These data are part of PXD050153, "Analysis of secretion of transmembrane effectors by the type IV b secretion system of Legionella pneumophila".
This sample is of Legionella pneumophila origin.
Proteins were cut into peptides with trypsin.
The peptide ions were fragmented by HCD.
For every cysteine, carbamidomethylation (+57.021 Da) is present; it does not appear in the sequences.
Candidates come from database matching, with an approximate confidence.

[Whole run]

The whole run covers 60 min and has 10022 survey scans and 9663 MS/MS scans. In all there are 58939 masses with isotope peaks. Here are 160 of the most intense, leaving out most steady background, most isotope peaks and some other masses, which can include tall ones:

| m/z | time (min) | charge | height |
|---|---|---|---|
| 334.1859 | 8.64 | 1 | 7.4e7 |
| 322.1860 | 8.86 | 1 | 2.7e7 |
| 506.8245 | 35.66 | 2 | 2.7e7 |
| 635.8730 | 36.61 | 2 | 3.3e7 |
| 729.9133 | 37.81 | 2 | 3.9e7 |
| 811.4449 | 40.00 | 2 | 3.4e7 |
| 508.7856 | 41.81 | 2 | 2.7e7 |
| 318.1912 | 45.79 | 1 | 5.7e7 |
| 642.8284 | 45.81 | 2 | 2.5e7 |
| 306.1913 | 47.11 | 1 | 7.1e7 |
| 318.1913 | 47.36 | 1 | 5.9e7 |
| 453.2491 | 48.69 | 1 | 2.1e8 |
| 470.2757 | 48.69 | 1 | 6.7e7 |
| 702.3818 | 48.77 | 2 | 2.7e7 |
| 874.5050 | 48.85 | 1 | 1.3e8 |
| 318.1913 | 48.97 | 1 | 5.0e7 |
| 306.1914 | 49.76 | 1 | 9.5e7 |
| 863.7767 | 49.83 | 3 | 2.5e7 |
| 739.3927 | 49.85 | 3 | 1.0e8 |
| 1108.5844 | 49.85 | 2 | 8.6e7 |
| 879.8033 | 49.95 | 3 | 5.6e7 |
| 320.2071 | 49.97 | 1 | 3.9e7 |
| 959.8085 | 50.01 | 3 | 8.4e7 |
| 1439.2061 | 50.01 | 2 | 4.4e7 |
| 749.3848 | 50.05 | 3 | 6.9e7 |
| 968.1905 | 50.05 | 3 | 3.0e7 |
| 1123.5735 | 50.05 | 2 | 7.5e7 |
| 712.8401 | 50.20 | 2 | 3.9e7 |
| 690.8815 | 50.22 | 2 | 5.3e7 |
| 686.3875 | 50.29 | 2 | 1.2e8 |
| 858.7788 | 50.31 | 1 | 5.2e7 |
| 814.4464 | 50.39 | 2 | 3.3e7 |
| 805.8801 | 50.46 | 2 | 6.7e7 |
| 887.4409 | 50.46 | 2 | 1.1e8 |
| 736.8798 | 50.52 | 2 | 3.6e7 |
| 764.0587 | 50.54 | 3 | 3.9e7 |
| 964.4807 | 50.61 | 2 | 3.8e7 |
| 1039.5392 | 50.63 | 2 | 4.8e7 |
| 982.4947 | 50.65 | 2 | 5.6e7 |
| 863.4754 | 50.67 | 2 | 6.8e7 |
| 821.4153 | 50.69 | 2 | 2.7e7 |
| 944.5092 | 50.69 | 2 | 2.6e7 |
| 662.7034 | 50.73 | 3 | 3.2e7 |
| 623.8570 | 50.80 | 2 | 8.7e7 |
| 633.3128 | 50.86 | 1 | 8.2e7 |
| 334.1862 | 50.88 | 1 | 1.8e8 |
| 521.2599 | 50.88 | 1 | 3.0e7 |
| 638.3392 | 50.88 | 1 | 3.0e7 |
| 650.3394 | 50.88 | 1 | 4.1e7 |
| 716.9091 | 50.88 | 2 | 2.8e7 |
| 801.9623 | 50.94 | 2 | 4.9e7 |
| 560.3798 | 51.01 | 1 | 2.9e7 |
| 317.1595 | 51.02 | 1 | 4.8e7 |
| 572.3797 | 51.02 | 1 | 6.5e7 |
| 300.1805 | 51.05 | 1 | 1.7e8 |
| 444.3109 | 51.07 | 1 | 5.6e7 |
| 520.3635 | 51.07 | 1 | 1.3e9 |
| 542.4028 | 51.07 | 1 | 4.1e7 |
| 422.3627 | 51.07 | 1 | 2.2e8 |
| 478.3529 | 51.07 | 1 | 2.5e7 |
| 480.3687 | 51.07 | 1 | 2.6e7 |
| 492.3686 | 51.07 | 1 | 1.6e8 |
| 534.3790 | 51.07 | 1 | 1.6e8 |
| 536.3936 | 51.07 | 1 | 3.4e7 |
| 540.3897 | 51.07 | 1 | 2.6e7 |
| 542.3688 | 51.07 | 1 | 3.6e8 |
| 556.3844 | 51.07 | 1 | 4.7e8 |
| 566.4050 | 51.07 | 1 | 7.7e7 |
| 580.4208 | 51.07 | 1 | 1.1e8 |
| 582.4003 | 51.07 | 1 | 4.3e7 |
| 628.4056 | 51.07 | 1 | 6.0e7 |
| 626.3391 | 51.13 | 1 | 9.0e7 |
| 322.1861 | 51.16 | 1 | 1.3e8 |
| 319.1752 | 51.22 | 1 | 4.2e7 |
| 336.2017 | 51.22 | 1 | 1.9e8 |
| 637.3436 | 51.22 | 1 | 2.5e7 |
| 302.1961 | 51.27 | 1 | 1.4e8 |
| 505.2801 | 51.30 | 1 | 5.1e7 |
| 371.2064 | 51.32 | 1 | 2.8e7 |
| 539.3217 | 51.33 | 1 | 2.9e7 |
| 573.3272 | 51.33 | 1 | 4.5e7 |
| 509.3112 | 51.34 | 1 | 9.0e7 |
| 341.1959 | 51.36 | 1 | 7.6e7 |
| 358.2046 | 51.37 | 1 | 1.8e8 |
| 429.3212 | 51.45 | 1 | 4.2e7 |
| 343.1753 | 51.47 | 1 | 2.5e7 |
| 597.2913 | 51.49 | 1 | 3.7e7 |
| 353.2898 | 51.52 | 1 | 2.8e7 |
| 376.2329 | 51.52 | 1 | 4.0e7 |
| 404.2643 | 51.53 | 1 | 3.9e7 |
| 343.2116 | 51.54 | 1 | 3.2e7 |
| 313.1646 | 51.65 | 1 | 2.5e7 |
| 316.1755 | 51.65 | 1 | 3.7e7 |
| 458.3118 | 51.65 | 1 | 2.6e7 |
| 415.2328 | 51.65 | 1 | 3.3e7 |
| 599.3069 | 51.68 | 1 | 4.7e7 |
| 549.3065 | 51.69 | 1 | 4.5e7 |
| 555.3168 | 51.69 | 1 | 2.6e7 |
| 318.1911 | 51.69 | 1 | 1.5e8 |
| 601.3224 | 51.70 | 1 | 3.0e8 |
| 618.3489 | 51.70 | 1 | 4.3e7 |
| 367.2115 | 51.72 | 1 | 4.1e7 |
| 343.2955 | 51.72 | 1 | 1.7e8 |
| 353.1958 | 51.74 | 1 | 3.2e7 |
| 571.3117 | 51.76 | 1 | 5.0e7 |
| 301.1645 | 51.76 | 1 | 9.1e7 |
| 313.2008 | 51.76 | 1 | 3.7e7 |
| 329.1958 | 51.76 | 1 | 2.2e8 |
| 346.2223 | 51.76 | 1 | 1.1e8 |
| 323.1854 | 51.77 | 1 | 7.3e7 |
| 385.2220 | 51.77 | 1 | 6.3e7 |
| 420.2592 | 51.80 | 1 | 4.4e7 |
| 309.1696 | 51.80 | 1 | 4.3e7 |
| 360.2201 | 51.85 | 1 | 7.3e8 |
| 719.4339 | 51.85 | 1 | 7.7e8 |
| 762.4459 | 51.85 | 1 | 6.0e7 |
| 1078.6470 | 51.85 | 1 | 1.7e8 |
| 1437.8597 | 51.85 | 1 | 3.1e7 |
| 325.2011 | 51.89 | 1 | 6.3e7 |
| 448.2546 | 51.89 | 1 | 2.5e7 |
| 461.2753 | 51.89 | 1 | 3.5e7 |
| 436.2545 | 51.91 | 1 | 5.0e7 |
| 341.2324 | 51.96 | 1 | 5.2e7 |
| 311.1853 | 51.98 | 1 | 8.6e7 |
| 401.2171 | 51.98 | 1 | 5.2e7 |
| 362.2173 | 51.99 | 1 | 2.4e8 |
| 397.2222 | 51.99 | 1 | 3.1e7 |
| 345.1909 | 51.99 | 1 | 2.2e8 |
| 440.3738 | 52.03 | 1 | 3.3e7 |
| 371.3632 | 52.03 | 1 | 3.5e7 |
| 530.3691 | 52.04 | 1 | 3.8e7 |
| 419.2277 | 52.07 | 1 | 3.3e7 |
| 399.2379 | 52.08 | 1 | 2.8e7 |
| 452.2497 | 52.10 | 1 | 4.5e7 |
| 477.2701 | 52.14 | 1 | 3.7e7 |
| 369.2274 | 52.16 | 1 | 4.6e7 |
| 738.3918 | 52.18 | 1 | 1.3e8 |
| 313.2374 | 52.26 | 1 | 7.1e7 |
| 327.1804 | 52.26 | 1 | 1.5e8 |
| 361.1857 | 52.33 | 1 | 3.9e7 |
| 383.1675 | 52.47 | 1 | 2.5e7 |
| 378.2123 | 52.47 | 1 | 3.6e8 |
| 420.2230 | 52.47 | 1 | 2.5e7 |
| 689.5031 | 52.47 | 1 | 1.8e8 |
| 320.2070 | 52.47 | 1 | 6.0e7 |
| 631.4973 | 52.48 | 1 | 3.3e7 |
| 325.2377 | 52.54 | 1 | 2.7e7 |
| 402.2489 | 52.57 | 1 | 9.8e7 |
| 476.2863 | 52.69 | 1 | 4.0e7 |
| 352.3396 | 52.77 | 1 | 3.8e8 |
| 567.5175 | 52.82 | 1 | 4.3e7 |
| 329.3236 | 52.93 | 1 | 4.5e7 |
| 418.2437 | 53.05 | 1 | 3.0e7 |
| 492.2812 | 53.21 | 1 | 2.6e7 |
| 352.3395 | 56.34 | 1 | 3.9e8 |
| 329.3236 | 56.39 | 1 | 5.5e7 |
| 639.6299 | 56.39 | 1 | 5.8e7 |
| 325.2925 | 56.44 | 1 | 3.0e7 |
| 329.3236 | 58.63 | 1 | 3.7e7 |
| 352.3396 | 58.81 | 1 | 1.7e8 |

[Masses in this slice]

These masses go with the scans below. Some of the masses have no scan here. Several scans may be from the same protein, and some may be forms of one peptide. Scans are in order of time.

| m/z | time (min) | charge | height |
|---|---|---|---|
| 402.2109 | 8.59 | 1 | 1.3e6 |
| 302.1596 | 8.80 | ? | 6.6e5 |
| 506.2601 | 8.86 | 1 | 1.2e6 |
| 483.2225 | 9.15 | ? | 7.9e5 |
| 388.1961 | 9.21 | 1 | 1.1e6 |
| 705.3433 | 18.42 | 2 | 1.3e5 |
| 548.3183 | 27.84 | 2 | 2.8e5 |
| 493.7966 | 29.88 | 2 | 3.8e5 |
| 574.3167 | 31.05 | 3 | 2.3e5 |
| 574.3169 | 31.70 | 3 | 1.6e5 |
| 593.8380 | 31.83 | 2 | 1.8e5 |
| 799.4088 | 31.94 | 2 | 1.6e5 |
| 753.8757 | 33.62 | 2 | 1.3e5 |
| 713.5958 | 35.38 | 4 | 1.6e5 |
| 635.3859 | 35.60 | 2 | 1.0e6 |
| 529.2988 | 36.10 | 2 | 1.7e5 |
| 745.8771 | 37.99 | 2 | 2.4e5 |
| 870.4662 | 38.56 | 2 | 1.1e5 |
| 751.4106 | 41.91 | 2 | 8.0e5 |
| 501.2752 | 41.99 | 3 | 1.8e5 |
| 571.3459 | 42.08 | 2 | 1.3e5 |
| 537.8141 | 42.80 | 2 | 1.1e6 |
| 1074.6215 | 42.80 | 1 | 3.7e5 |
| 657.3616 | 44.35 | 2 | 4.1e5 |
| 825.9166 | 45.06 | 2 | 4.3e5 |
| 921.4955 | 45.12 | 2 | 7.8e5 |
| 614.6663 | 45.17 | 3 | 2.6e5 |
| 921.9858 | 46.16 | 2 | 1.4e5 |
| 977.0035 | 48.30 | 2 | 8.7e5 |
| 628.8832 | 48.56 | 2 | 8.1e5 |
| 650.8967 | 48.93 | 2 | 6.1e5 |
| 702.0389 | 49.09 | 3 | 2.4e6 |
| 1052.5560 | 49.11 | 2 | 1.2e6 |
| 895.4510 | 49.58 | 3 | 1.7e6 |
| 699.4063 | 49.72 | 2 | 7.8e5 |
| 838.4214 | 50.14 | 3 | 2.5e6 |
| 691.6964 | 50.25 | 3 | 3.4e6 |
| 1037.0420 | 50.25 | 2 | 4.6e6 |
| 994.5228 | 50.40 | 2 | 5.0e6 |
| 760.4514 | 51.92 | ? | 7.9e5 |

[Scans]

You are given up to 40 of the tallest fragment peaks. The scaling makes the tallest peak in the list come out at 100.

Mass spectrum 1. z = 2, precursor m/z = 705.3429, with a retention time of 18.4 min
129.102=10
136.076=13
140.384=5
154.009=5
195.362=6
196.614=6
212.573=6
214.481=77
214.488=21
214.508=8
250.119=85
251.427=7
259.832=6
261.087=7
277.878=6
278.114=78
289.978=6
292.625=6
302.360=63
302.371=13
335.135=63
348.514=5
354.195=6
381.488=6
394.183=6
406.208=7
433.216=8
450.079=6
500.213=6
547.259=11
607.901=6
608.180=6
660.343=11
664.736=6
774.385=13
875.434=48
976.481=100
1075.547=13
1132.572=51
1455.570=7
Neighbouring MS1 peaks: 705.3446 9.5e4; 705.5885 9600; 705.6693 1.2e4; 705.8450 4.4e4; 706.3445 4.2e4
Fragment ions: 136.076 is Imm-Y | 250.119 is a2 | 261.087 is b2-NH3 | 278.114 is b2 | 335.135 is b3 | 433.216 is y4 | 547.259 is y5 | 660.343 is y6 | 774.385 is y7 | 875.434 is y8 | 976.481 is y9 | 1075.547 is y10 | 1132.572 is y11
Interpretation: NYGVTTNLNGSNR [99%]

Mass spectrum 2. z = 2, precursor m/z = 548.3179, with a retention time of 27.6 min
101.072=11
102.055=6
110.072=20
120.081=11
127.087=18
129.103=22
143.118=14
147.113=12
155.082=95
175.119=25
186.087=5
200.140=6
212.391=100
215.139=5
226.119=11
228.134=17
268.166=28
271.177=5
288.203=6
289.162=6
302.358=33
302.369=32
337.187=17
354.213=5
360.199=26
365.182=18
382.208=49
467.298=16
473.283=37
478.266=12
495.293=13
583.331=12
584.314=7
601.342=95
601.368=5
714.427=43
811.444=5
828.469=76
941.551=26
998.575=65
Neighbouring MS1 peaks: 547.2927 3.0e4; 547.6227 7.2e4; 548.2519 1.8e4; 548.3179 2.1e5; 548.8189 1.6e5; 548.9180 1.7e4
Fragment ions: 101.072 is Imm-Q | 127.087 is a2 | 155.082 is b2 | 175.119 is y1 | 186.087 is int AN | 200.140 is int LN-CO | 228.134 is int LN | 268.166 is b3 | 289.162 is y2 | 354.213 is a4 | 360.199 is y3 | 365.182 is b4-NH3 | 382.208 is b4 | 467.298 is a5 | 473.283 is y4 | 478.266 is b5-NH3 | 495.293 is b5 | 584.314 is y5-NH3 | 601.342 is y5 | 714.427 is y6 | 811.444 is y7-NH3 | 828.469 is y7 | 941.551 is y8 | 998.575 is y9
Interpretation: PGLNIQIANR [99%]

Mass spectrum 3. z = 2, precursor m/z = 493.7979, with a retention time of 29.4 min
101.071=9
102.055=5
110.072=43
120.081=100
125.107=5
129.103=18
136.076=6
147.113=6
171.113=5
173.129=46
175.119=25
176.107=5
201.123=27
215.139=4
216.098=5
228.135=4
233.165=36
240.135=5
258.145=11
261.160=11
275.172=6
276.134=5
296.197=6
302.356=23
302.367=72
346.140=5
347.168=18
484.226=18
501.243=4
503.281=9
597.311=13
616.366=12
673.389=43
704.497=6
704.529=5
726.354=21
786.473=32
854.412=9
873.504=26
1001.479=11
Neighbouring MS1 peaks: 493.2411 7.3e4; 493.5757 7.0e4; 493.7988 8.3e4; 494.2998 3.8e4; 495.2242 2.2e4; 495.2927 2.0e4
Fragment ions: 101.071 is Imm-Q | 102.055 is Imm-E | 129.103 is y1-H2O | 147.113 is y1 | 173.129 is a2 | 201.123 is b2 | 258.145 is y2-NH3 | 275.172 is y2 | 296.197 is b3-H2O | 503.281 is y4 | 616.366 is y5 | 673.389 is y6 | 786.473 is y7 | 873.504 is y8
Interpretation: LSLGLEVQK [99%]
Likely interfering peptide: IFTDFQELHGDR (3+), giving 175.119 is y1 | 261.160 is b2 | 347.168 is y3 | 484.226 is y4 | 597.311 is y5 | 726.354 is y6 | 854.412 is y7 | 1001.479 is y8

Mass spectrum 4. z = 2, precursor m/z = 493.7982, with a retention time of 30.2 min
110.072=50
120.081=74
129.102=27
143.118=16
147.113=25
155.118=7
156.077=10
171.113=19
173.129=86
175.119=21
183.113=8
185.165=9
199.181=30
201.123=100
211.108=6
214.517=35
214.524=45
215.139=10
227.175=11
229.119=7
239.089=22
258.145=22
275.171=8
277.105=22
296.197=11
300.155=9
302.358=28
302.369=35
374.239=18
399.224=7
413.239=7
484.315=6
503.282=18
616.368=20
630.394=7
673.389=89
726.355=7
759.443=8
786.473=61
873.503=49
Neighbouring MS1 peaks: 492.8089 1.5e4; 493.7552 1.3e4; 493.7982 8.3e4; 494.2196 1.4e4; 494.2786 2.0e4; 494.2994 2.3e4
The same precursor as scan 3. Shared peaks include scan 3's b2, y1, y2, y4, y5, y6, y7 and y8.
Fragment ions: 129.102 is y1-H2O | 143.118 is int LG-CO | 147.113 is y1 | 171.113 is int LG | 173.129 is a2 | 183.113 is b2-H2O | 201.123 is b2 | 211.108 is int EV-H2O | 229.119 is int EV | 258.145 is y2-NH3 | 275.171 is y2 | 296.197 is b3-H2O | 300.155 is int GLE | 374.239 is y3 | 399.224 is int GLEV | 413.239 is int LGLE | 484.315 is b5 | 503.282 is y4 | 616.368 is y5 | 673.389 is y6 | 786.473 is y7 | 873.503 is y8
Interpretation: LSLGLEVQK [99%]

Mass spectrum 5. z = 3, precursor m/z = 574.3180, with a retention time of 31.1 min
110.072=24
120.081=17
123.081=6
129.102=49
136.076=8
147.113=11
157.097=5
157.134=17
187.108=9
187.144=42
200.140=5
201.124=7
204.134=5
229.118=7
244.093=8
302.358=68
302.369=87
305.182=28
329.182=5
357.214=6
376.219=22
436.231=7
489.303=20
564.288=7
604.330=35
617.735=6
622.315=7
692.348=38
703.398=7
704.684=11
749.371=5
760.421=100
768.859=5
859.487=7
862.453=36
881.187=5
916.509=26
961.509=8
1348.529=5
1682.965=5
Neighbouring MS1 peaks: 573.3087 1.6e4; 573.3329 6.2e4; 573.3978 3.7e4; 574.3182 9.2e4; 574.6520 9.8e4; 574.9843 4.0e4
Fragment ions: 110.072 is Imm-H | 129.102 is y1-H2O | 147.113 is y1 | 157.097 is int GV | 187.108 is y2-NH3 | 201.124 is int DL-CO | 204.134 is y2 | 229.118 is int DL | 305.182 is y3 | 376.219 is y4 | 436.231 is b4 | 489.303 is y5 | 564.288 is b5 | 604.330 is y6 | 692.348 is b7 | 703.398 is y7 | 760.421 is y8 | 859.487 is y9 | 862.453 is b9 | 916.509 is y10
Interpretation: ANLHQGAIGVGVDLATGK [99%]

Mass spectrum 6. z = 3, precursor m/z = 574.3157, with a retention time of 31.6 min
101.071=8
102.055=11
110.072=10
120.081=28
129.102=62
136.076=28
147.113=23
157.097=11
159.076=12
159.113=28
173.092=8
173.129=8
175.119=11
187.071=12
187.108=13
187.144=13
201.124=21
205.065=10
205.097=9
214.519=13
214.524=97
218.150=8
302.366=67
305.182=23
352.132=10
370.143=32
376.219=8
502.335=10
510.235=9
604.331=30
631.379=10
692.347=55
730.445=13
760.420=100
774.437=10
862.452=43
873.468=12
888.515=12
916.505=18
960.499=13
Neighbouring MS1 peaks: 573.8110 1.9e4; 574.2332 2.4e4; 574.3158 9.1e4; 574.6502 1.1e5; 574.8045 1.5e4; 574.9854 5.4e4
Same precursor as scan 5. Recurring here: that scan's b7, b9, y1, y3, y4, y6, y8 and y10.
Fragment ions: 101.071 is Imm-Q | 110.072 is Imm-H | 129.102 is y1-H2O | 147.113 is y1 | 187.108 is y2-NH3 | 305.182 is y3 | 376.219 is y4 | 604.331 is y6 | 692.347 is b7 | 760.420 is y8 | 862.452 is b9 | 916.505 is y10
Interpretation: ANLHQGAIGVGVDLATGK [90%]

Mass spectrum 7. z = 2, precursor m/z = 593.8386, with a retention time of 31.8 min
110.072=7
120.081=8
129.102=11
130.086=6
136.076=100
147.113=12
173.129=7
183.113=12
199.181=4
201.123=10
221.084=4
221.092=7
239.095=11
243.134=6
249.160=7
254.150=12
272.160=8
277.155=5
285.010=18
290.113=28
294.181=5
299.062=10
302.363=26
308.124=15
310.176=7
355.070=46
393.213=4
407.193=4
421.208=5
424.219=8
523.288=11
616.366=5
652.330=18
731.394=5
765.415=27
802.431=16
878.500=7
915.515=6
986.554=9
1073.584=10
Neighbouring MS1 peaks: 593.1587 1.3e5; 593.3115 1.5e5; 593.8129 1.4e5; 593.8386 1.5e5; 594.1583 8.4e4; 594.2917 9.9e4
Fragment ions: 129.102 is y1-H2O | 130.086 is y1-NH3 | 147.113 is y1 | 173.129 is a2 | 183.113 is b2-H2O | 201.123 is b2 | 254.150 is b3-H2O | 272.160 is b3 | 616.366 is y5 | 731.394 is y6 | 802.431 is y7 | 915.515 is y8 | 986.554 is y9 | 1073.584 is y10
Interpretation: ISALADLQEVK [99%]
Likely interfering peptide: GSYLIEVNYK (2+), giving 308.124 is b3 | 310.176 is y2 | 421.208 is b4 | 424.219 is y3 | 523.288 is y4 | 652.330 is y5 | 765.415 is y6 | 878.500 is y7

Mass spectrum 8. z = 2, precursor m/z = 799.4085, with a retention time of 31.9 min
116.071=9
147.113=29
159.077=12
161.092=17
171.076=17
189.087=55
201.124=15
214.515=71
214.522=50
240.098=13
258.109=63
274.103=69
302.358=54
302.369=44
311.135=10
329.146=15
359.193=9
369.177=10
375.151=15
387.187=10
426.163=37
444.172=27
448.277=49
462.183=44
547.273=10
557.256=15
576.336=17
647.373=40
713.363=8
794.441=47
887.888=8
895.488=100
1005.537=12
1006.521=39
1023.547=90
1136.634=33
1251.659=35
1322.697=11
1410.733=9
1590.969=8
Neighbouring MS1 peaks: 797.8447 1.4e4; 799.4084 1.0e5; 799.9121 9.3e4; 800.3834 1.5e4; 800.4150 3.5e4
Fragment ions: 147.113 is y1 | 159.077 is int SA | 161.092 is a2 | 171.076 is b2-H2O | 189.087 is b2 | 258.109 is b3-H2O | 274.103 is int SAD | 329.146 is b4-H2O | 375.151 is int TSAD | 387.187 is int SADI | 444.172 is b5-H2O | 448.277 is y4 | 462.183 is b5 | 557.256 is b6-H2O | 576.336 is y5 | 647.373 is y6 | 794.441 is y7 | 895.488 is y8 | 1005.537 is y9-H2O | 1006.521 is y9-NH3 | 1023.547 is y9 | 1136.634 is y10 | 1251.659 is y11 | 1322.697 is y12
Interpretation: STSADIQTFAQSTIK [99%]

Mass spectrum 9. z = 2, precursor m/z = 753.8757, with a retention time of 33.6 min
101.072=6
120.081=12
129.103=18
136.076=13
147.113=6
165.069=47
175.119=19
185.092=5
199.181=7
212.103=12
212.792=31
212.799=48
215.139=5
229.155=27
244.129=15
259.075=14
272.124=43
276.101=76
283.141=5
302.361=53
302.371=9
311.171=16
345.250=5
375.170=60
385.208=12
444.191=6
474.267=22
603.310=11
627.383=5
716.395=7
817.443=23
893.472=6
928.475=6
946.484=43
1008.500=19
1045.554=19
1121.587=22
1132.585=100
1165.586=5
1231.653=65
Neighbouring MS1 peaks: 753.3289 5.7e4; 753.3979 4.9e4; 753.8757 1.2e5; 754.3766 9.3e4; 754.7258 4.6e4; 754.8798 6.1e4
Fragment ions: 101.072 is Imm-Q | 175.119 is y1 | 212.103 is b2-CH4SO | 215.139 is int TL | 259.075 is b2-NH3 | 276.101 is b2 | 311.171 is b3-CH4SO | 375.170 is b3 | 444.191 is b4-H2O | 474.267 is y4 | 603.310 is y5 | 716.395 is y6 | 817.443 is y7 | 928.475 is y8-H2O | 946.484 is y8 | 1045.554 is y9 | 1132.585 is y10 | 1231.653 is y11
Interpretation: M[+15.9949]QVSVETLEGLER [99%]
Likely interfering peptide: DGVILDNGDYVVVK (2+), giving 147.113 is y1 | 272.124 is b3 | 345.250 is y3 | 385.208 is b4 | 893.472 is y8 | 1008.500 is y9 | 1121.587 is y10

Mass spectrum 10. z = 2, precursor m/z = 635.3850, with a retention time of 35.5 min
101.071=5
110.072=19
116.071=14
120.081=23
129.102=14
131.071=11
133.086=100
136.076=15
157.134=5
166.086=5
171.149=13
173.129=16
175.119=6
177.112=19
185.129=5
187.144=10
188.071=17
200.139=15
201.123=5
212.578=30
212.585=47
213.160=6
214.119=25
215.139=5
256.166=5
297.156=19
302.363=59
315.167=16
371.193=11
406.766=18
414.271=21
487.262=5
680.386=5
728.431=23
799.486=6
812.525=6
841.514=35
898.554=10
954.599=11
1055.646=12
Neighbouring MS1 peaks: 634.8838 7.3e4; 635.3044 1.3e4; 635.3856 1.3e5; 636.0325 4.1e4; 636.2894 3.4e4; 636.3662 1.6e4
Fragment ions: nothing assigned
Interpretation: unknown

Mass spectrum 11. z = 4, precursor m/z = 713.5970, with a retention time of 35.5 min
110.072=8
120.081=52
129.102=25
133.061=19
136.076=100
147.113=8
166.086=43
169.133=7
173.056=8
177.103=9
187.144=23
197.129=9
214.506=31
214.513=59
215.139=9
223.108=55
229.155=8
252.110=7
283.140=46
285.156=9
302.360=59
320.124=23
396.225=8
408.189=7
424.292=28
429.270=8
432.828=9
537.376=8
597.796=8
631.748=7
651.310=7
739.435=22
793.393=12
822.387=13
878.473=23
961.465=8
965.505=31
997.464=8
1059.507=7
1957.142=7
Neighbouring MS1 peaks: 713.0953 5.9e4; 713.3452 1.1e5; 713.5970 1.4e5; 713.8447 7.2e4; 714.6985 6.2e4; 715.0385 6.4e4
Fragment ions: nothing assigned
Interpretation: unknown

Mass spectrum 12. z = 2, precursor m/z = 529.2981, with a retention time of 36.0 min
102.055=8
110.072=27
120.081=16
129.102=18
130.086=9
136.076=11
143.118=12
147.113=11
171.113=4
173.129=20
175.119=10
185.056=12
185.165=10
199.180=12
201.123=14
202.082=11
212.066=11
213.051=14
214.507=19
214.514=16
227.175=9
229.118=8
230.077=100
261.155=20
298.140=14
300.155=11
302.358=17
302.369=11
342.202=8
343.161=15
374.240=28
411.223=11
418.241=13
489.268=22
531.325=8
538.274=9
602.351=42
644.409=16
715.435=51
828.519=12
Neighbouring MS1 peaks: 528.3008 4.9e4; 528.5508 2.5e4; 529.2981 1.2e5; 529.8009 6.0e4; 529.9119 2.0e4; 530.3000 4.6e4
Fragment ions: 129.102 is y1-H2O | 130.086 is y1-NH3 | 143.118 is int LG-CO | 147.113 is y1 | 171.113 is int LG | 199.180 is int II-CO | 201.123 is int ID-CO | 202.082 is a2 | 212.066 is b2-H2O | 213.051 is b2-NH3 | 227.175 is int II | 229.118 is int ID | 230.077 is b2 | 261.155 is y3 | 342.202 is int IID | 343.161 is b3 | 374.240 is y4 | 489.268 is y5 | 602.351 is y6 | 715.435 is y7 | 828.519 is y8
Interpretation: DNIIIDLGGK [99%]

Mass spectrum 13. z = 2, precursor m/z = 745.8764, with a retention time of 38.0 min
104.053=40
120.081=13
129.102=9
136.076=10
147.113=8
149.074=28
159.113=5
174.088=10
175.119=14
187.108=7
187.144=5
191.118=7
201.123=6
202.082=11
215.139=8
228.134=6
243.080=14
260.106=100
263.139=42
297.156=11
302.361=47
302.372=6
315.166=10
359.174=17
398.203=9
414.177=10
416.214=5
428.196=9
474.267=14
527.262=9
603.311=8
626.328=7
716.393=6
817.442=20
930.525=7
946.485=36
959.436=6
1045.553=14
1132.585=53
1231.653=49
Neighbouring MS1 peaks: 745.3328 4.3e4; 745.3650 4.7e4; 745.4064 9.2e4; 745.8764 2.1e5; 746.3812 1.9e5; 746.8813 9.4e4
Compared with scan 9, this peptide measures about 16.00 Da lighter. The peaks in common include scan 9's y4, y5, y6, y7, y8, y9, y10 and y11. Shifted by that mass: that scan's b2 to 260.106, b3 to 359.174.
Fragment ions: 104.053 is Imm-M | 159.113 is int VS-CO | 175.119 is y1 | 187.108 is int VS | 187.144 is int TL-CO | 215.139 is int TL | 228.134 is int QV | 243.080 is b2-NH3 | 260.106 is b2 | 297.156 is int QVS-H2O | 315.166 is int QVS | 359.174 is b3 | 428.196 is b4-H2O | 474.267 is y4 | 527.262 is b5-H2O | 603.311 is y5 | 716.393 is y6 | 817.442 is y7 | 946.485 is y8 | 1045.553 is y9 | 1132.585 is y10 | 1231.653 is y11
Interpretation: MQVSVETLEGLER [90%]

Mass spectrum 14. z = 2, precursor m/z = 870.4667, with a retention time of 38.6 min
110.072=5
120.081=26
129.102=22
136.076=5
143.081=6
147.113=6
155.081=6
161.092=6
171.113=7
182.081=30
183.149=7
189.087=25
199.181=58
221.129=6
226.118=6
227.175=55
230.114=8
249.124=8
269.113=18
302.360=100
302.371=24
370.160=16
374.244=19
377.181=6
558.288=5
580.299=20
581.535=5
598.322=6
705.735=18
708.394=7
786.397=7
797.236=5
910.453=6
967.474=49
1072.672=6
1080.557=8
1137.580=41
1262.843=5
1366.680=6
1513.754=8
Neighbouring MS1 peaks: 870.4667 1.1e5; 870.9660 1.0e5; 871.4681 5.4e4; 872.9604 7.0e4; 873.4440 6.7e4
Fragment ions: 120.081 is Imm-F | 136.076 is Imm-Y | 161.092 is int TS-CO | 171.113 is int GL | 182.081 is y1 | 189.087 is int TS | 199.181 is a2 | 221.129 is int FT-CO | 227.175 is b2 | 230.114 is int TQ | 249.124 is int FT | 269.113 is y2 | 370.160 is y3 | 374.244 is b3 | 377.181 is int FTQ | 580.299 is y5 | 708.394 is y6 | 910.453 is y8 | 967.474 is y9 | 1080.557 is y10 | 1137.580 is y11 | 1366.680 is y13 | 1513.754 is y14
Interpretation: IIFTQGLGSDKPITSY [99%]

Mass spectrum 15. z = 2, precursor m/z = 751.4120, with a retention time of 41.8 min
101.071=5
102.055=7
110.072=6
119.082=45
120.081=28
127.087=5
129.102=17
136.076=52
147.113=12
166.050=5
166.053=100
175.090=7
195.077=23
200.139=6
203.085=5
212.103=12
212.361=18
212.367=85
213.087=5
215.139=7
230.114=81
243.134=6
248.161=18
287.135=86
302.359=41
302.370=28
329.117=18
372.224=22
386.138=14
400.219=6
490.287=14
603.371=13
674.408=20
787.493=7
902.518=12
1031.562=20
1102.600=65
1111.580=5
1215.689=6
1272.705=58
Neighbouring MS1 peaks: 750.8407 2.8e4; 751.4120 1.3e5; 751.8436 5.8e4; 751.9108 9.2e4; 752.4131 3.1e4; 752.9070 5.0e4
Fragment ions: 101.071 is Imm-Q | 102.055 is Imm-E | 129.102 is y1-H2O | 147.113 is y1 | 212.103 is b2-H2O | 213.087 is b2-NH3 | 215.139 is int IT | 230.114 is b2 | 243.134 is int LE | 248.161 is y2 | 287.135 is b3 | 372.224 is a4 | 400.219 is b4 | 490.287 is y4 | 603.371 is y5 | 674.408 is y6 | 787.493 is y7 | 902.518 is y8 | 1031.562 is y9 | 1102.600 is y10 | 1215.689 is y11 | 1272.705 is y12
Interpretation: TQGIAEDLALEITK [99%]

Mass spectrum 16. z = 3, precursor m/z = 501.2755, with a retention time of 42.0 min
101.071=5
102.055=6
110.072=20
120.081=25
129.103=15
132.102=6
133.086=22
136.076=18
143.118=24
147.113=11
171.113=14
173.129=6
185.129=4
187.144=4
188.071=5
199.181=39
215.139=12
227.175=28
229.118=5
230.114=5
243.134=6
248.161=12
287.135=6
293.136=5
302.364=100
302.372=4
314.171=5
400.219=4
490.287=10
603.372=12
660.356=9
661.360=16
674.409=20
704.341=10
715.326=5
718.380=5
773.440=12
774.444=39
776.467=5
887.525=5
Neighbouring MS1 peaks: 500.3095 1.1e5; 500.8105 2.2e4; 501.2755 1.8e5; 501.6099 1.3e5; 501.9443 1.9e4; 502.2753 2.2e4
Same neutral mass as scan 15, in a different charge state and at about the same time. Recurring here: scan 15's b2, b3, b4, y1, y2, y4, y5 and y6.
Fragment ions: 101.071 is Imm-Q | 102.055 is Imm-E | 129.103 is y1-H2O | 147.113 is y1 | 230.114 is b2 | 248.161 is y2 | 287.135 is b3 | 400.219 is b4 | 490.287 is y4 | 603.372 is y5 | 674.409 is y6 | 715.326 is b7
Interpretation: TQGIAEDLALEITK [99%]

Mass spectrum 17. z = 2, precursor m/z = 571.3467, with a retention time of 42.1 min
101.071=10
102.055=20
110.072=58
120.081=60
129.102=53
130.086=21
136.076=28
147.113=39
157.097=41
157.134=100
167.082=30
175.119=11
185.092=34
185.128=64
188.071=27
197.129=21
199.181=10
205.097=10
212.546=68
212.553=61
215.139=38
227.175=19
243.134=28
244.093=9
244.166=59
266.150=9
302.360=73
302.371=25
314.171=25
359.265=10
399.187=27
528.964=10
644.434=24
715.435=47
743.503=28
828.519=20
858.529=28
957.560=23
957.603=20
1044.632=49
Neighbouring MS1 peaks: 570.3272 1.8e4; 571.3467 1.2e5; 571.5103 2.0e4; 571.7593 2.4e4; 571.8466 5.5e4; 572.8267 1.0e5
Fragment ions: 102.055 is Imm-E | 129.102 is y1-H2O | 130.086 is y1-NH3 | 147.113 is y1 | 157.134 is a2 | 185.128 is b2 | 244.093 is int GAD | 314.171 is b3 | 359.265 is y3 | 715.435 is y7 | 828.519 is y8 | 957.560 is y9
Interpretation: AIEIGADIVLK [90%]
Likely interfering peptide: PSVDVLTGLIK (2+), giving 185.092 is b2 | 399.187 is b4 | 644.434 is y6 | 743.503 is y7 | 858.529 is y8 | 957.603 is y9 | 1044.632 is y10

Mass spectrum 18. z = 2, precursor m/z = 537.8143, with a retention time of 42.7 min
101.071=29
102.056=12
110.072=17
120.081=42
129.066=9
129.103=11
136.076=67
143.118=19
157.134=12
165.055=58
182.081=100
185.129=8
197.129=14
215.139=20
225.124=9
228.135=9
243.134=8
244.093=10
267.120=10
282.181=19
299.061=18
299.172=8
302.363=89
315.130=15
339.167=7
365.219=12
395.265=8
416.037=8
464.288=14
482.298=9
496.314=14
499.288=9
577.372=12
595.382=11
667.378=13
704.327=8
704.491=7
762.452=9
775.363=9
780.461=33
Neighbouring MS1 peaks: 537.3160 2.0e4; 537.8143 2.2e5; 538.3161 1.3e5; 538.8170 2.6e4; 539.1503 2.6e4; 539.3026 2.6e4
Fragment ions: 101.071 is Imm-Q | 136.076 is Imm-Y | 182.081 is y1 | 282.181 is b3 | 299.172 is int QGI | 395.265 is b4 | 482.298 is int PAITV | 496.314 is b5 | 577.372 is b6-H2O | 595.382 is b6 | 762.452 is b8-H2O | 780.461 is b8
Interpretation: IPAITVQGIY [99%]

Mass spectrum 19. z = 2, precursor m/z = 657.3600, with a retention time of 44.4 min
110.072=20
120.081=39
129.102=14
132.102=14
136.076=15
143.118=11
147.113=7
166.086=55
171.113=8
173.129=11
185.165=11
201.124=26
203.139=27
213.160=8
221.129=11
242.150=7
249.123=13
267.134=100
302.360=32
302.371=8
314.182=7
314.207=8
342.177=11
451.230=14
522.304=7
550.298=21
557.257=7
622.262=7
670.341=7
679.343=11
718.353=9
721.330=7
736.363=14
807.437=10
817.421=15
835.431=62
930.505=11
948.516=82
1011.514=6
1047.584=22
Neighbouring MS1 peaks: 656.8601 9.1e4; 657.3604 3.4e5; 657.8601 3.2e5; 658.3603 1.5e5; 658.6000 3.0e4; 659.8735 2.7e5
Fragment ions: 110.072 is Imm-H | 120.081 is Imm-F | 166.086 is y1 | 173.129 is int VT-CO | 185.165 is int VL-CO | 201.124 is int VT | 213.160 is int VL | 249.123 is y2-H2O | 267.134 is y2 | 314.207 is int LVT | 451.230 is b4 | 522.304 is a5 | 550.298 is b5 | 679.343 is b6 | 718.353 is b7-H2O | 736.363 is b7 | 807.437 is a8 | 817.421 is b8-H2O | 835.431 is b8 | 930.505 is b9-H2O | 948.516 is b9 | 1047.584 is b10
Interpretation: ELAHVEGVLVTF [99%]

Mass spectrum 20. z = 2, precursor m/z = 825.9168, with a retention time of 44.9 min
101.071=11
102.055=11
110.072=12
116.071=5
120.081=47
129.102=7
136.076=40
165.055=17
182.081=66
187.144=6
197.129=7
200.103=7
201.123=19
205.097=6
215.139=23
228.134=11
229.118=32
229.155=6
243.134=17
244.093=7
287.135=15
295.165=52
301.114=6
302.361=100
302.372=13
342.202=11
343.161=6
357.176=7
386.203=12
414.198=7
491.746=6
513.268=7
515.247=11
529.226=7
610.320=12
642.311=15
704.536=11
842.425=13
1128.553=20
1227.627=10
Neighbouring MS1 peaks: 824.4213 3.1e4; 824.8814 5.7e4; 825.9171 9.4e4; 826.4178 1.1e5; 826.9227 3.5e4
Fragment ions: 101.071 is Imm-Q | 102.055 is Imm-E | 136.076 is Imm-Y | 182.081 is y1 | 287.135 is int SAQ | 295.165 is y2 | 301.114 is int GNE | 342.202 is int VEL | 343.161 is int NEV | 357.176 is int QVE | 386.203 is a4 | 414.198 is b4 | 513.268 is b5 | 642.311 is b6 | 842.425 is b8 | 1128.553 is b11 | 1227.627 is b12
Interpretation: LGNEVESLSAQVELY [99%]

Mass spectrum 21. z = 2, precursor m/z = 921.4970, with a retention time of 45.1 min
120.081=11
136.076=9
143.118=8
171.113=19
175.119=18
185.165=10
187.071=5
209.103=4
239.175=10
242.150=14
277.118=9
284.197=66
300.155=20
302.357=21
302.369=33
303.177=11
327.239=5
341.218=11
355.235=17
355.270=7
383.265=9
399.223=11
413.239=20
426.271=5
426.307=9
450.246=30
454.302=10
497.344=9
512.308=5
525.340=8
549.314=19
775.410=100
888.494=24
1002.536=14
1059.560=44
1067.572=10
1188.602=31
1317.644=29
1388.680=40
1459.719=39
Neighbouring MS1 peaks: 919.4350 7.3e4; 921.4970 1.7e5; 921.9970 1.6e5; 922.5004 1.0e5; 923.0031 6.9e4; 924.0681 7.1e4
Fragment ions: 120.081 is Imm-F | 143.118 is a2 | 171.113 is b2 | 175.119 is y1 | 187.071 is int EG | 242.150 is int VAA | 284.197 is b3 | 303.177 is y2 | 355.235 is int LVAA | 355.270 is a4 | 383.265 is b4 | 426.307 is a5 | 450.246 is y3 | 454.302 is b5 | 497.344 is a6 | 525.340 is b6 | 549.314 is y4 | 775.410 is y6 | 888.494 is y7 | 1002.536 is y8 | 1059.560 is y9 | 1067.572 is b11 | 1188.602 is y10 | 1317.644 is y11 | 1388.680 is y12 | 1459.719 is y13
Interpretation: GLLVAAEEGNLPEVFQR [99%]

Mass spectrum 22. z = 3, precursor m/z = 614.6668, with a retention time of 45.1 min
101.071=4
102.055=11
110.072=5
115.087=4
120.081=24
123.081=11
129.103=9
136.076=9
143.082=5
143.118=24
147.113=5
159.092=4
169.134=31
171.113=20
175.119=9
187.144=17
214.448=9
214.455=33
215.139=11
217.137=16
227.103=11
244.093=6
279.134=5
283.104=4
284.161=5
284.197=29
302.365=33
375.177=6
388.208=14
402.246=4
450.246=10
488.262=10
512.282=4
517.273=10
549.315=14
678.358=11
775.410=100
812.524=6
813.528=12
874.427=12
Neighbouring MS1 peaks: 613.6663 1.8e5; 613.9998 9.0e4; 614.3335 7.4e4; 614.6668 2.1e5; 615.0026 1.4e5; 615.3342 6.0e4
The same neutral mass as scan 21, in a different charge state and at about the same time. Shared peaks include scan 21's b2, b3, y1, y3, y4 and y6.
Fragment ions: 101.071 is Imm-Q | 102.055 is Imm-E | 115.087 is int AA-CO | 120.081 is Imm-F | 143.082 is int AA | 143.118 is a2 | 171.113 is b2 | 175.119 is y1 | 227.103 is int PE | 284.197 is b3 | 388.208 is y6(2+) | 450.246 is y3 | 549.315 is y4 | 678.358 is y5 | 775.410 is y6
Interpretation: GLLVAAEEGNLPEVFQR [90%]

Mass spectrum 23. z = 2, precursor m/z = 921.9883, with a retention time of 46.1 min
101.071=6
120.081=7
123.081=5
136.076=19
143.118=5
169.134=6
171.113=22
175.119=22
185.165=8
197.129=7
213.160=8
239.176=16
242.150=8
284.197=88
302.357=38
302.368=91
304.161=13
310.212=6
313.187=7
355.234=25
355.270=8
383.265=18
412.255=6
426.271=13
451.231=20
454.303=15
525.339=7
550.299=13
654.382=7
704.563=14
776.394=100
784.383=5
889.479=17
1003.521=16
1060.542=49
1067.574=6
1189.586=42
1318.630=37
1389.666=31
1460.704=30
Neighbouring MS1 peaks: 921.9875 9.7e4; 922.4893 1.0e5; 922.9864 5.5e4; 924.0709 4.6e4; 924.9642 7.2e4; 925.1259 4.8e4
Against scan 21, the neutral mass is about 0.98 Da heavier. Shared peaks include scan 21's b2, b3, b4, b5, b6, b11 and y1. Shifted by that mass: that scan's y2 to 304.161, y3 to 451.231, y4 to 550.299, y6 to 776.394, y7 to 889.479.
Fragment ions: 120.081 is Imm-F | 143.118 is a2 | 171.113 is b2 | 175.119 is y1 | 185.165 is int LV-CO | 213.160 is int LV | 242.150 is int VAA | 284.197 is b3 | 304.161 is y2 | 355.234 is int LVAA | 355.270 is a4 | 383.265 is b4 | 451.231 is y3 | 454.303 is b5 | 525.339 is b6 | 550.299 is y4 | 654.382 is b7 | 776.394 is y6 | 889.479 is y7 | 1003.521 is y8 | 1060.542 is y9 | 1067.574 is b11 | 1189.586 is y10 | 1318.630 is y11 | 1389.666 is y12 | 1460.704 is y13
Interpretation: GLLVAAEEGNLPEVFQ[+0.9840]R [99%]

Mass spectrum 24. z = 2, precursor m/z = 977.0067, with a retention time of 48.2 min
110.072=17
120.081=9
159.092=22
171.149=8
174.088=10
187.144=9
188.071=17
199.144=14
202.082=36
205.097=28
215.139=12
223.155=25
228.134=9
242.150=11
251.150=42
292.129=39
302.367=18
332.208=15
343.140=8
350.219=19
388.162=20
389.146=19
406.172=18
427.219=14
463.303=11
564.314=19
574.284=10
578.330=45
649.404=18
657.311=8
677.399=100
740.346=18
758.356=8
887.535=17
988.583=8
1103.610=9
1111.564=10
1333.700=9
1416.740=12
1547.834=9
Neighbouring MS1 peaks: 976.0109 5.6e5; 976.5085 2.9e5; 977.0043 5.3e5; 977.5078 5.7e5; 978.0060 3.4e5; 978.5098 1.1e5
Fragment ions: 110.072 is Imm-H | 159.092 is Imm-W | 174.088 is int NS-CO | 187.144 is int LT-CO | 202.082 is int NS | 205.097 is y1 | 215.139 is int LT | 223.155 is a2 | 228.134 is int IN | 251.150 is b2 | 292.129 is y2 | 332.208 is b3-H2O | 350.219 is b3 | 388.162 is y3-H2O | 389.146 is y3-NH3 | 406.172 is y3 | 427.219 is int PLTD | 463.303 is b4 | 578.330 is b5 | 649.404 is a6 | 657.311 is int PLTDTE | 677.399 is b6 | 887.535 is b8 | 988.583 is b9 | 1103.610 is b10 | 1333.700 is b12 | 1416.740 is b13-H2O | 1547.834 is b14
Interpretation: HIVLDVPLTDTETINSW [99%]

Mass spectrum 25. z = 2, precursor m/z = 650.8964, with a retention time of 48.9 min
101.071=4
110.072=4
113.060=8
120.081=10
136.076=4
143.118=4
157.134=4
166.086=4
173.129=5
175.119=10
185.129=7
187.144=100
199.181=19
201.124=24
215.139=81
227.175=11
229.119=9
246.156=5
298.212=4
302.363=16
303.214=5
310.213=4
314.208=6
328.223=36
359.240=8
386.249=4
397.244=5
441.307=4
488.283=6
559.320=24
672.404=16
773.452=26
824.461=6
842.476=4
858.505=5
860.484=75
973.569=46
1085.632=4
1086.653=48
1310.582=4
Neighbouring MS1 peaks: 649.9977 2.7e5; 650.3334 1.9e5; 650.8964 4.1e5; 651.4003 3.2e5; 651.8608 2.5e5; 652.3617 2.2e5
Fragment ions: 157.134 is int IA-CO | 173.129 is int LS-CO | 175.119 is y1 | 185.129 is int IA | 187.144 is a2 | 199.181 is int IL-CO | 201.124 is int LS | 215.139 is b2 | 227.175 is int IL | 246.156 is y2 | 310.213 is b3-H2O | 314.208 is int LLS | 328.223 is b3 | 359.240 is y3 | 441.307 is b4 | 488.283 is y4 | 559.320 is y5 | 672.404 is y6 | 773.452 is y7 | 842.476 is y8-H2O | 860.484 is y8 | 973.569 is y9 | 1086.653 is y10
Interpretation: TILLSTIAEIAR [99%]

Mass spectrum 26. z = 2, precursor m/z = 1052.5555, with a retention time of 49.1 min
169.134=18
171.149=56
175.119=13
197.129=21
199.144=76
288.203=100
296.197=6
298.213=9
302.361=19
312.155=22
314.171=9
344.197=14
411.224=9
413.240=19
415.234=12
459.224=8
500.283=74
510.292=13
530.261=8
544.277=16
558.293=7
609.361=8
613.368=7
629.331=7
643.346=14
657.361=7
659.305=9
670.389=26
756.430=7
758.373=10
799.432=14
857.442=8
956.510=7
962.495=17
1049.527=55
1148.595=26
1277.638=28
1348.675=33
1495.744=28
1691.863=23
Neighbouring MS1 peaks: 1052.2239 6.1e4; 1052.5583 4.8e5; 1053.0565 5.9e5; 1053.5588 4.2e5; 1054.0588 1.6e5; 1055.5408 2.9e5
Fragment ions: 169.134 is int PV-CO | 171.149 is a2 | 175.119 is y1 | 197.129 is int PV | 199.144 is b2 | 288.203 is y2 | 298.213 is b3 | 312.155 is int VDP | 314.171 is int VVD | 344.197 is int PVF | 411.224 is int VVDP | 413.240 is b4 | 415.234 is int PVFA | 459.224 is int DPVF | 500.283 is y4 | 510.292 is b5 | 544.277 is int PVFAE | 609.361 is b6 | 613.368 is y5 | 643.346 is int PVFAEV | 670.389 is y6 | 756.430 is b7 | 799.432 is y7 | 956.510 is b9 | 962.495 is y8 | 1049.527 is y9 | 1148.595 is y10 | 1277.638 is y11 | 1348.675 is y12 | 1495.744 is y13 | 1691.863 is y15
Interpretation: VVVDPVFAEVSYEGIPDIR [99%]

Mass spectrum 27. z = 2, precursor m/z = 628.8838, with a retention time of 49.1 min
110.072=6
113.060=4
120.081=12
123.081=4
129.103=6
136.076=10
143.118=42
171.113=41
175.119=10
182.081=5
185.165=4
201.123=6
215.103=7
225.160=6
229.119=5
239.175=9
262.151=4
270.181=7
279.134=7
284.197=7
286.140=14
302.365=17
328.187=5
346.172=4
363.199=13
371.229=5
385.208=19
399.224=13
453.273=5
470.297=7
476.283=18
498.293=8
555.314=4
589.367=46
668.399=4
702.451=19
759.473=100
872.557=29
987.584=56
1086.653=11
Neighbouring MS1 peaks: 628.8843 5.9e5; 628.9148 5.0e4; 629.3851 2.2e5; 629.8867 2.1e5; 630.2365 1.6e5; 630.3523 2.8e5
Fragment ions: 143.118 is a2 | 171.113 is b2 | 175.119 is y1 | 201.123 is int DL-CO | 215.103 is int VD | 229.119 is int DL | 262.151 is y2 | 270.181 is b3 | 284.197 is int LGI | 286.140 is int DLG | 328.187 is int LVD | 346.172 is y3-NH3 | 363.199 is y3 | 385.208 is b4 | 399.224 is int DLGI | 470.297 is a5 | 476.283 is y4 | 498.293 is b5 | 555.314 is b6 | 589.367 is y5 | 668.399 is b7 | 702.451 is y6 | 759.473 is y7 | 872.557 is y8 | 987.584 is y9 | 1086.653 is y10
Interpretation: GLVDLGIIITSR [99%]

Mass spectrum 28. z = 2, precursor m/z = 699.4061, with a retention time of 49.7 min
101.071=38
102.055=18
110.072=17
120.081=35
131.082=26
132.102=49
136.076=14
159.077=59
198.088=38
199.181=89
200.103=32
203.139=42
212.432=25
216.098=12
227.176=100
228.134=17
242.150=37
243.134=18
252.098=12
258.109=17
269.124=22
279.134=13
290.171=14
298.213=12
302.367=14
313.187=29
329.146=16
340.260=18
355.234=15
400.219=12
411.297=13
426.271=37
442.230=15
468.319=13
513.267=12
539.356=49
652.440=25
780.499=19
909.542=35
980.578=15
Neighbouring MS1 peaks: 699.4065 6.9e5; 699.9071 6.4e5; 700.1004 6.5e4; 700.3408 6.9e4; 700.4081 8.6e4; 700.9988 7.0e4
Fragment ions: 101.071 is Imm-Q | 102.055 is Imm-E | 131.082 is int SA-CO | 132.102 is y1 | 159.077 is int SA | 198.088 is int QS-H2O | 199.181 is a2 | 200.103 is int QA | 203.139 is y2 | 216.098 is int QS | 227.176 is b2 | 242.150 is int LQ | 258.109 is int QE | 290.171 is y3 | 313.187 is int LQA | 329.146 is int QEA | 340.260 is b3 | 355.234 is int ILQ | 400.219 is y4-H2O | 426.271 is int ILQA | 442.230 is int ALQE | 468.319 is b4 | 539.356 is b5 | 652.440 is b6 | 780.499 is b7 | 909.542 is b8 | 980.578 is b9
Interpretation: IILQALQEAQSAL [99%]

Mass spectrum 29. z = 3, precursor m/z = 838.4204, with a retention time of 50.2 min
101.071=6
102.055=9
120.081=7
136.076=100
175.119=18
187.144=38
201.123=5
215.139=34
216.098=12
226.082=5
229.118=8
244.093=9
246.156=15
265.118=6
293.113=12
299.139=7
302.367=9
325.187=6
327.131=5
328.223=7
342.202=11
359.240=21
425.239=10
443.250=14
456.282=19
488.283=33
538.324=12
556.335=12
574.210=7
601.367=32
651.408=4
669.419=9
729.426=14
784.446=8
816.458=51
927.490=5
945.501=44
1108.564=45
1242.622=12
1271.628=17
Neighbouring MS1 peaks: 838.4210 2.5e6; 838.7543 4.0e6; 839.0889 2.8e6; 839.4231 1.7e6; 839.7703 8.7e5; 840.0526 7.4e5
Fragment ions: 101.071 is Imm-Q | 102.055 is Imm-E | 136.076 is Imm-Y | 175.119 is y1 | 187.144 is a2 | 201.123 is int LD-CO | 215.139 is b2 | 216.098 is int SQ | 226.082 is int NE-H2O | 229.118 is int LD | 244.093 is int NE | 246.156 is y2 | 265.118 is int EY-CO | 293.113 is int EY | 299.139 is int YY-CO | 327.131 is int YY | 328.223 is b3 | 342.202 is int LLD | 359.240 is y3 | 425.239 is b4-H2O | 443.250 is b4 | 488.283 is y4 | 538.324 is b5-H2O | 556.335 is b5 | 601.367 is y5 | 651.408 is b6-H2O | 669.419 is b6 | 729.426 is y6 | 784.446 is b7 | 816.458 is y7 | 927.490 is y8-H2O | 945.501 is y8 | 1108.564 is y9 | 1242.622 is b11 | 1271.628 is y10
Interpretation: TLLDLLDSQNEYYESQIELAR [99%]

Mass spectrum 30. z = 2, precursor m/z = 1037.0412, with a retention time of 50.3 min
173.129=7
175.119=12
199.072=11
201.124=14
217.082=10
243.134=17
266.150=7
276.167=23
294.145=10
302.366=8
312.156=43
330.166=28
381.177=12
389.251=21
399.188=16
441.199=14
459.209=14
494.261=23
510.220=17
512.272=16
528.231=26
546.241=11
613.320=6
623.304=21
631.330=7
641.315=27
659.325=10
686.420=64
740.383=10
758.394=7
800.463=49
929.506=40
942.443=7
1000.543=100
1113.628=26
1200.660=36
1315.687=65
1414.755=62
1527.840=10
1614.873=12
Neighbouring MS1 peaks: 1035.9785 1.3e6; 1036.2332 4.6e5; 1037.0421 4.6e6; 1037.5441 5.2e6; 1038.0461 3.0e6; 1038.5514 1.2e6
Fragment ions: 173.129 is int SL-CO | 175.119 is y1 | 199.072 is b2-H2O | 201.124 is int SL | 217.082 is b2 | 243.134 is int LE | 276.167 is y2 | 312.156 is b3-H2O | 330.166 is b3 | 389.251 is y3 | 441.199 is b4-H2O | 459.209 is b4 | 528.231 is b5-H2O | 546.241 is b5 | 631.330 is a6 | 641.315 is b6-H2O | 659.325 is b6 | 686.420 is y6 | 740.383 is b7-H2O | 758.394 is b7 | 800.463 is y7 | 929.506 is y8 | 942.443 is b9-H2O | 1000.543 is y9 | 1113.628 is y10 | 1200.660 is y11 | 1315.687 is y12 | 1414.755 is y13 | 1527.840 is y14 | 1614.873 is y15
Interpretation: ESLESIVDSIAENPSLITR [99%]

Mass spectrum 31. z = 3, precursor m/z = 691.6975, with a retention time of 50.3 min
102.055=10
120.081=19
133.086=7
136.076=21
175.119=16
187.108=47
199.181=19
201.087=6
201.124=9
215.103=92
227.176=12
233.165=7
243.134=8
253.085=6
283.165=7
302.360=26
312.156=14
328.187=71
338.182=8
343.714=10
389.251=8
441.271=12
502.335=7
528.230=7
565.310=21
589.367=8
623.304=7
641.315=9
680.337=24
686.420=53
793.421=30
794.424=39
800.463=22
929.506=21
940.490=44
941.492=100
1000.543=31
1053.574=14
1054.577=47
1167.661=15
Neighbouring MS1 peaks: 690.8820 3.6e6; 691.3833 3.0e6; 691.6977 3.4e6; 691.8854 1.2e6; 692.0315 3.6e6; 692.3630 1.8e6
Same neutral mass as scan 30, in a different charge state and at about the same time. Recurring here: that scan's y1, y3, y6, y7, y8 and y9.
Fragment ions: 102.055 is a1 | 175.119 is y1 | 312.156 is b3-H2O | 343.714 is y6(2+) | 389.251 is y3 | 502.335 is y4 | 528.230 is b5-H2O | 589.367 is y5 | 641.315 is b6-H2O | 686.420 is y6 | 800.463 is y7 | 929.506 is y8 | 1000.543 is y9
Interpretation: ESLESIVDSIAENPSLITR [90%]
Likely interfering peptide: DVLLFIDNIYR (2+), giving 215.103 is b2 | 328.187 is b3 | 338.182 is y2 | 441.271 is b4 | 565.310 is y4 | 680.337 is y5 | 793.421 is y6 | 940.490 is y7 | 1053.574 is y8

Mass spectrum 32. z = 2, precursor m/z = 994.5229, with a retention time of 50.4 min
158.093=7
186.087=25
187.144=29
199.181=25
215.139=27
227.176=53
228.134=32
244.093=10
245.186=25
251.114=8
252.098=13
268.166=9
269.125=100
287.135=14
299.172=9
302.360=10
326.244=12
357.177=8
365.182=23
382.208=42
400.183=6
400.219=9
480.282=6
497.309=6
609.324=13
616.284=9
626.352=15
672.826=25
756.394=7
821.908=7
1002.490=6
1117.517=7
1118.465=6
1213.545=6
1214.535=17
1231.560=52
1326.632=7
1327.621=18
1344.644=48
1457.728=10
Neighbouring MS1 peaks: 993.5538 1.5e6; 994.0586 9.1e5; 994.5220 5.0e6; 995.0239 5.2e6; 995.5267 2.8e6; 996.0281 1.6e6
Fragment ions: 158.093 is int NA-CO | 186.087 is int NA | 187.144 is int TI-CO | 199.181 is a2 | 215.139 is int TI | 227.176 is b2 | 228.134 is int NI | 244.093 is int NE | 245.186 is y2 | 269.125 is int NAT-H2O | 287.135 is int NAT | 299.172 is int INA | 326.244 is b3 | 400.183 is int VGNE | 400.219 is int INAT | 480.282 is b5-NH3 | 497.309 is b5 | 609.324 is b6-NH3 | 626.352 is b6 | 756.394 is b7-NH3 | 1002.490 is b9 | 1117.517 is b10 | 1213.545 is b11-H2O | 1214.535 is b11-NH3 | 1231.560 is b11 | 1326.632 is b12-H2O | 1327.621 is b12-NH3 | 1344.644 is b12 | 1457.728 is b13
Interpretation: LLVGNEFNDDNIINATIL [99%]

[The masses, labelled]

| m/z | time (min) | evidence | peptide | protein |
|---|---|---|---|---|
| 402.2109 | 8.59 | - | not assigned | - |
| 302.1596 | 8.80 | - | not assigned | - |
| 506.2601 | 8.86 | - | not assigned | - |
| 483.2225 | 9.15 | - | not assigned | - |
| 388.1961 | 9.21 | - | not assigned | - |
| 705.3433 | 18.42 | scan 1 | NYGVTTNLNGSNR | Membrane-associated HD superfamily hydrolase (A0AAN5PI07) |
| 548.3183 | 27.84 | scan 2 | PGLNIQIANR | Alpha-L-glutamate ligase-like protein (A0AAN5PKK7) |
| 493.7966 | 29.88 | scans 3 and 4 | LSLGLEVQK | Inclusion membrane protein A (A0AAN5PIM6) |
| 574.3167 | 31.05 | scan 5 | ANLHQGAIGVGVDLATGK | Alpha-L-glutamate ligase-like protein (A0AAN5PKK7) |
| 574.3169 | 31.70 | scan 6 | ANLHQGAIGVGVDLATGK | Alpha-L-glutamate ligase-like protein (A0AAN5PKK7) |
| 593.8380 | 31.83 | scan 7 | ISALADLQEVK | tolC |
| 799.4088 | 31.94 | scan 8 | STSADIQTFAQSTIK | Membrane-associated HD superfamily hydrolase (A0AAN5PI07) |
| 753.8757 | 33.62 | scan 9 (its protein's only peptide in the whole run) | M[+15.9949]QVSVETLEGLER | tig (rests on one peptide) |
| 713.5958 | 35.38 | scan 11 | not assigned | - |
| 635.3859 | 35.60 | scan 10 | not assigned | - |
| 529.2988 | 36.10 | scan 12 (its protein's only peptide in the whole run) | DNIIIDLGGK | nusA (rests on one peptide) |
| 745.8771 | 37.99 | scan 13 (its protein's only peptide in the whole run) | MQVSVETLEGLER | tig (rests on one peptide) |
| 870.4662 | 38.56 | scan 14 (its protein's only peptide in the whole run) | IIFTQGLGSDKPITSY | lphA (rests on one peptide) |
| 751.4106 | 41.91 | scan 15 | TQGIAEDLALEITK | tolC |
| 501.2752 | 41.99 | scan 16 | TQGIAEDLALEITK | tolC |
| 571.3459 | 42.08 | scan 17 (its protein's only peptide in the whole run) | AIEIGADIVLK | pyrH (rests on one peptide) |
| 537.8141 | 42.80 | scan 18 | IPAITVQGIY | Membrane-associated HD superfamily hydrolase (A0AAN5PI07) |
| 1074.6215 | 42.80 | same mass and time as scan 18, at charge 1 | IPAITVQGIY | Membrane-associated HD superfamily hydrolase (A0AAN5PI07) |
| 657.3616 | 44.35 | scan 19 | ELAHVEGVLVTF | tolC |
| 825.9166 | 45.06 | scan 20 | LGNEVESLSAQVELY | Inclusion membrane protein A (A0AAN5PIM6) |
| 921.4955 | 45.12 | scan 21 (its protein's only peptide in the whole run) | GLLVAAEEGNLPEVFQR | Amino acid permease (A0AAN5PHU7) (rests on one peptide) |
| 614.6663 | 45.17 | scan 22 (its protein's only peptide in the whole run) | GLLVAAEEGNLPEVFQR | Amino acid permease (A0AAN5PHU7) (rests on one peptide) |
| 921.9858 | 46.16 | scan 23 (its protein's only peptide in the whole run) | GLLVAAEEGNLPEVFQ[+0.9840]R | Amino acid permease (A0AAN5PHU7) (rests on one peptide) |
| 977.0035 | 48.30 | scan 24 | HIVLDVPLTDTETINSW | Membrane-associated HD superfamily hydrolase (A0AAN5PI07) |
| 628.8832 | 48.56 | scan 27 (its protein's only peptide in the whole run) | GLVDLGIIITSR | Lysosomal dipeptide transporter MFSD1 (A0A2S6F3D6) (rests on one peptide) |
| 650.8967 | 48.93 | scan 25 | TILLSTIAEIAR | Multidrug efflux MFS outer membrane protein (RND family) (Q5ZXR9) |
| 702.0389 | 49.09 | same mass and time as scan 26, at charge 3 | VVVDPVFAEVSYEGIPDIR | Alpha-L-glutamate ligase-like protein (A0AAN5PKK7) |
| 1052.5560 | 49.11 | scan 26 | VVVDPVFAEVSYEGIPDIR | Alpha-L-glutamate ligase-like protein (A0AAN5PKK7) |
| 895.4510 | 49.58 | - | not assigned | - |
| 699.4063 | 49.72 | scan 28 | IILQALQEAQSAL | Multidrug efflux MFS outer membrane protein (RND family) (Q5ZXR9) |
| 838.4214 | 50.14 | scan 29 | TLLDLLDSQNEYYESQIELAR | tolC |
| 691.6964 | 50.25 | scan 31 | ESLESIVDSIAENPSLITR | Inclusion membrane protein A (A0AAN5PIM6) |
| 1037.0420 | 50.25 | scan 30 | ESLESIVDSIAENPSLITR | Inclusion membrane protein A (A0AAN5PIM6) |
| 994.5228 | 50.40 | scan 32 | LLVGNEFNDDNIINATIL | Membrane-associated HD superfamily hydrolase (A0AAN5PI07) |
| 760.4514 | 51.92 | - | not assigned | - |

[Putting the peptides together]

- Scans 1, 8, 18, 24 and 32: 5 peptides of Membrane-associated HD superfamily hydrolase (JBJ86_11815, A0AAN5PI07). These scans cover residues 27-43, 83-95, 154-168, 179-196 and 203-212 of its 507 residues.
- Scans 2, 5, 6 and 26: 3 peptides of Alpha-L-glutamate ligase-like protein (JBJ86_11820, A0AAN5PKK7). These scans cover residues 143-161, 185-202 and 271-280 of its 315 residues.
- Scans 3, 4, 20, 30 and 31: 3 peptides of Inclusion membrane protein A (JBJ86_05480, A0AAN5PIM6). These scans cover residues 61-79, 193-207 and 272-280 of its 425 residues.
- Scans 7, 15, 16, 19 and 29: 4 peptides of Agglutination protein (tolC, Q5ZXA5). These scans cover residues 124-137, 195-205, 381-401 and 556-567 of its 574 residues.
- Scans 25 and 28: 2 peptides of Multidrug efflux MFS outer membrane protein (RND family) (lpg0662, Q5ZXR9). These scans cover residues 173-184 and 385-397 of its 479 residues.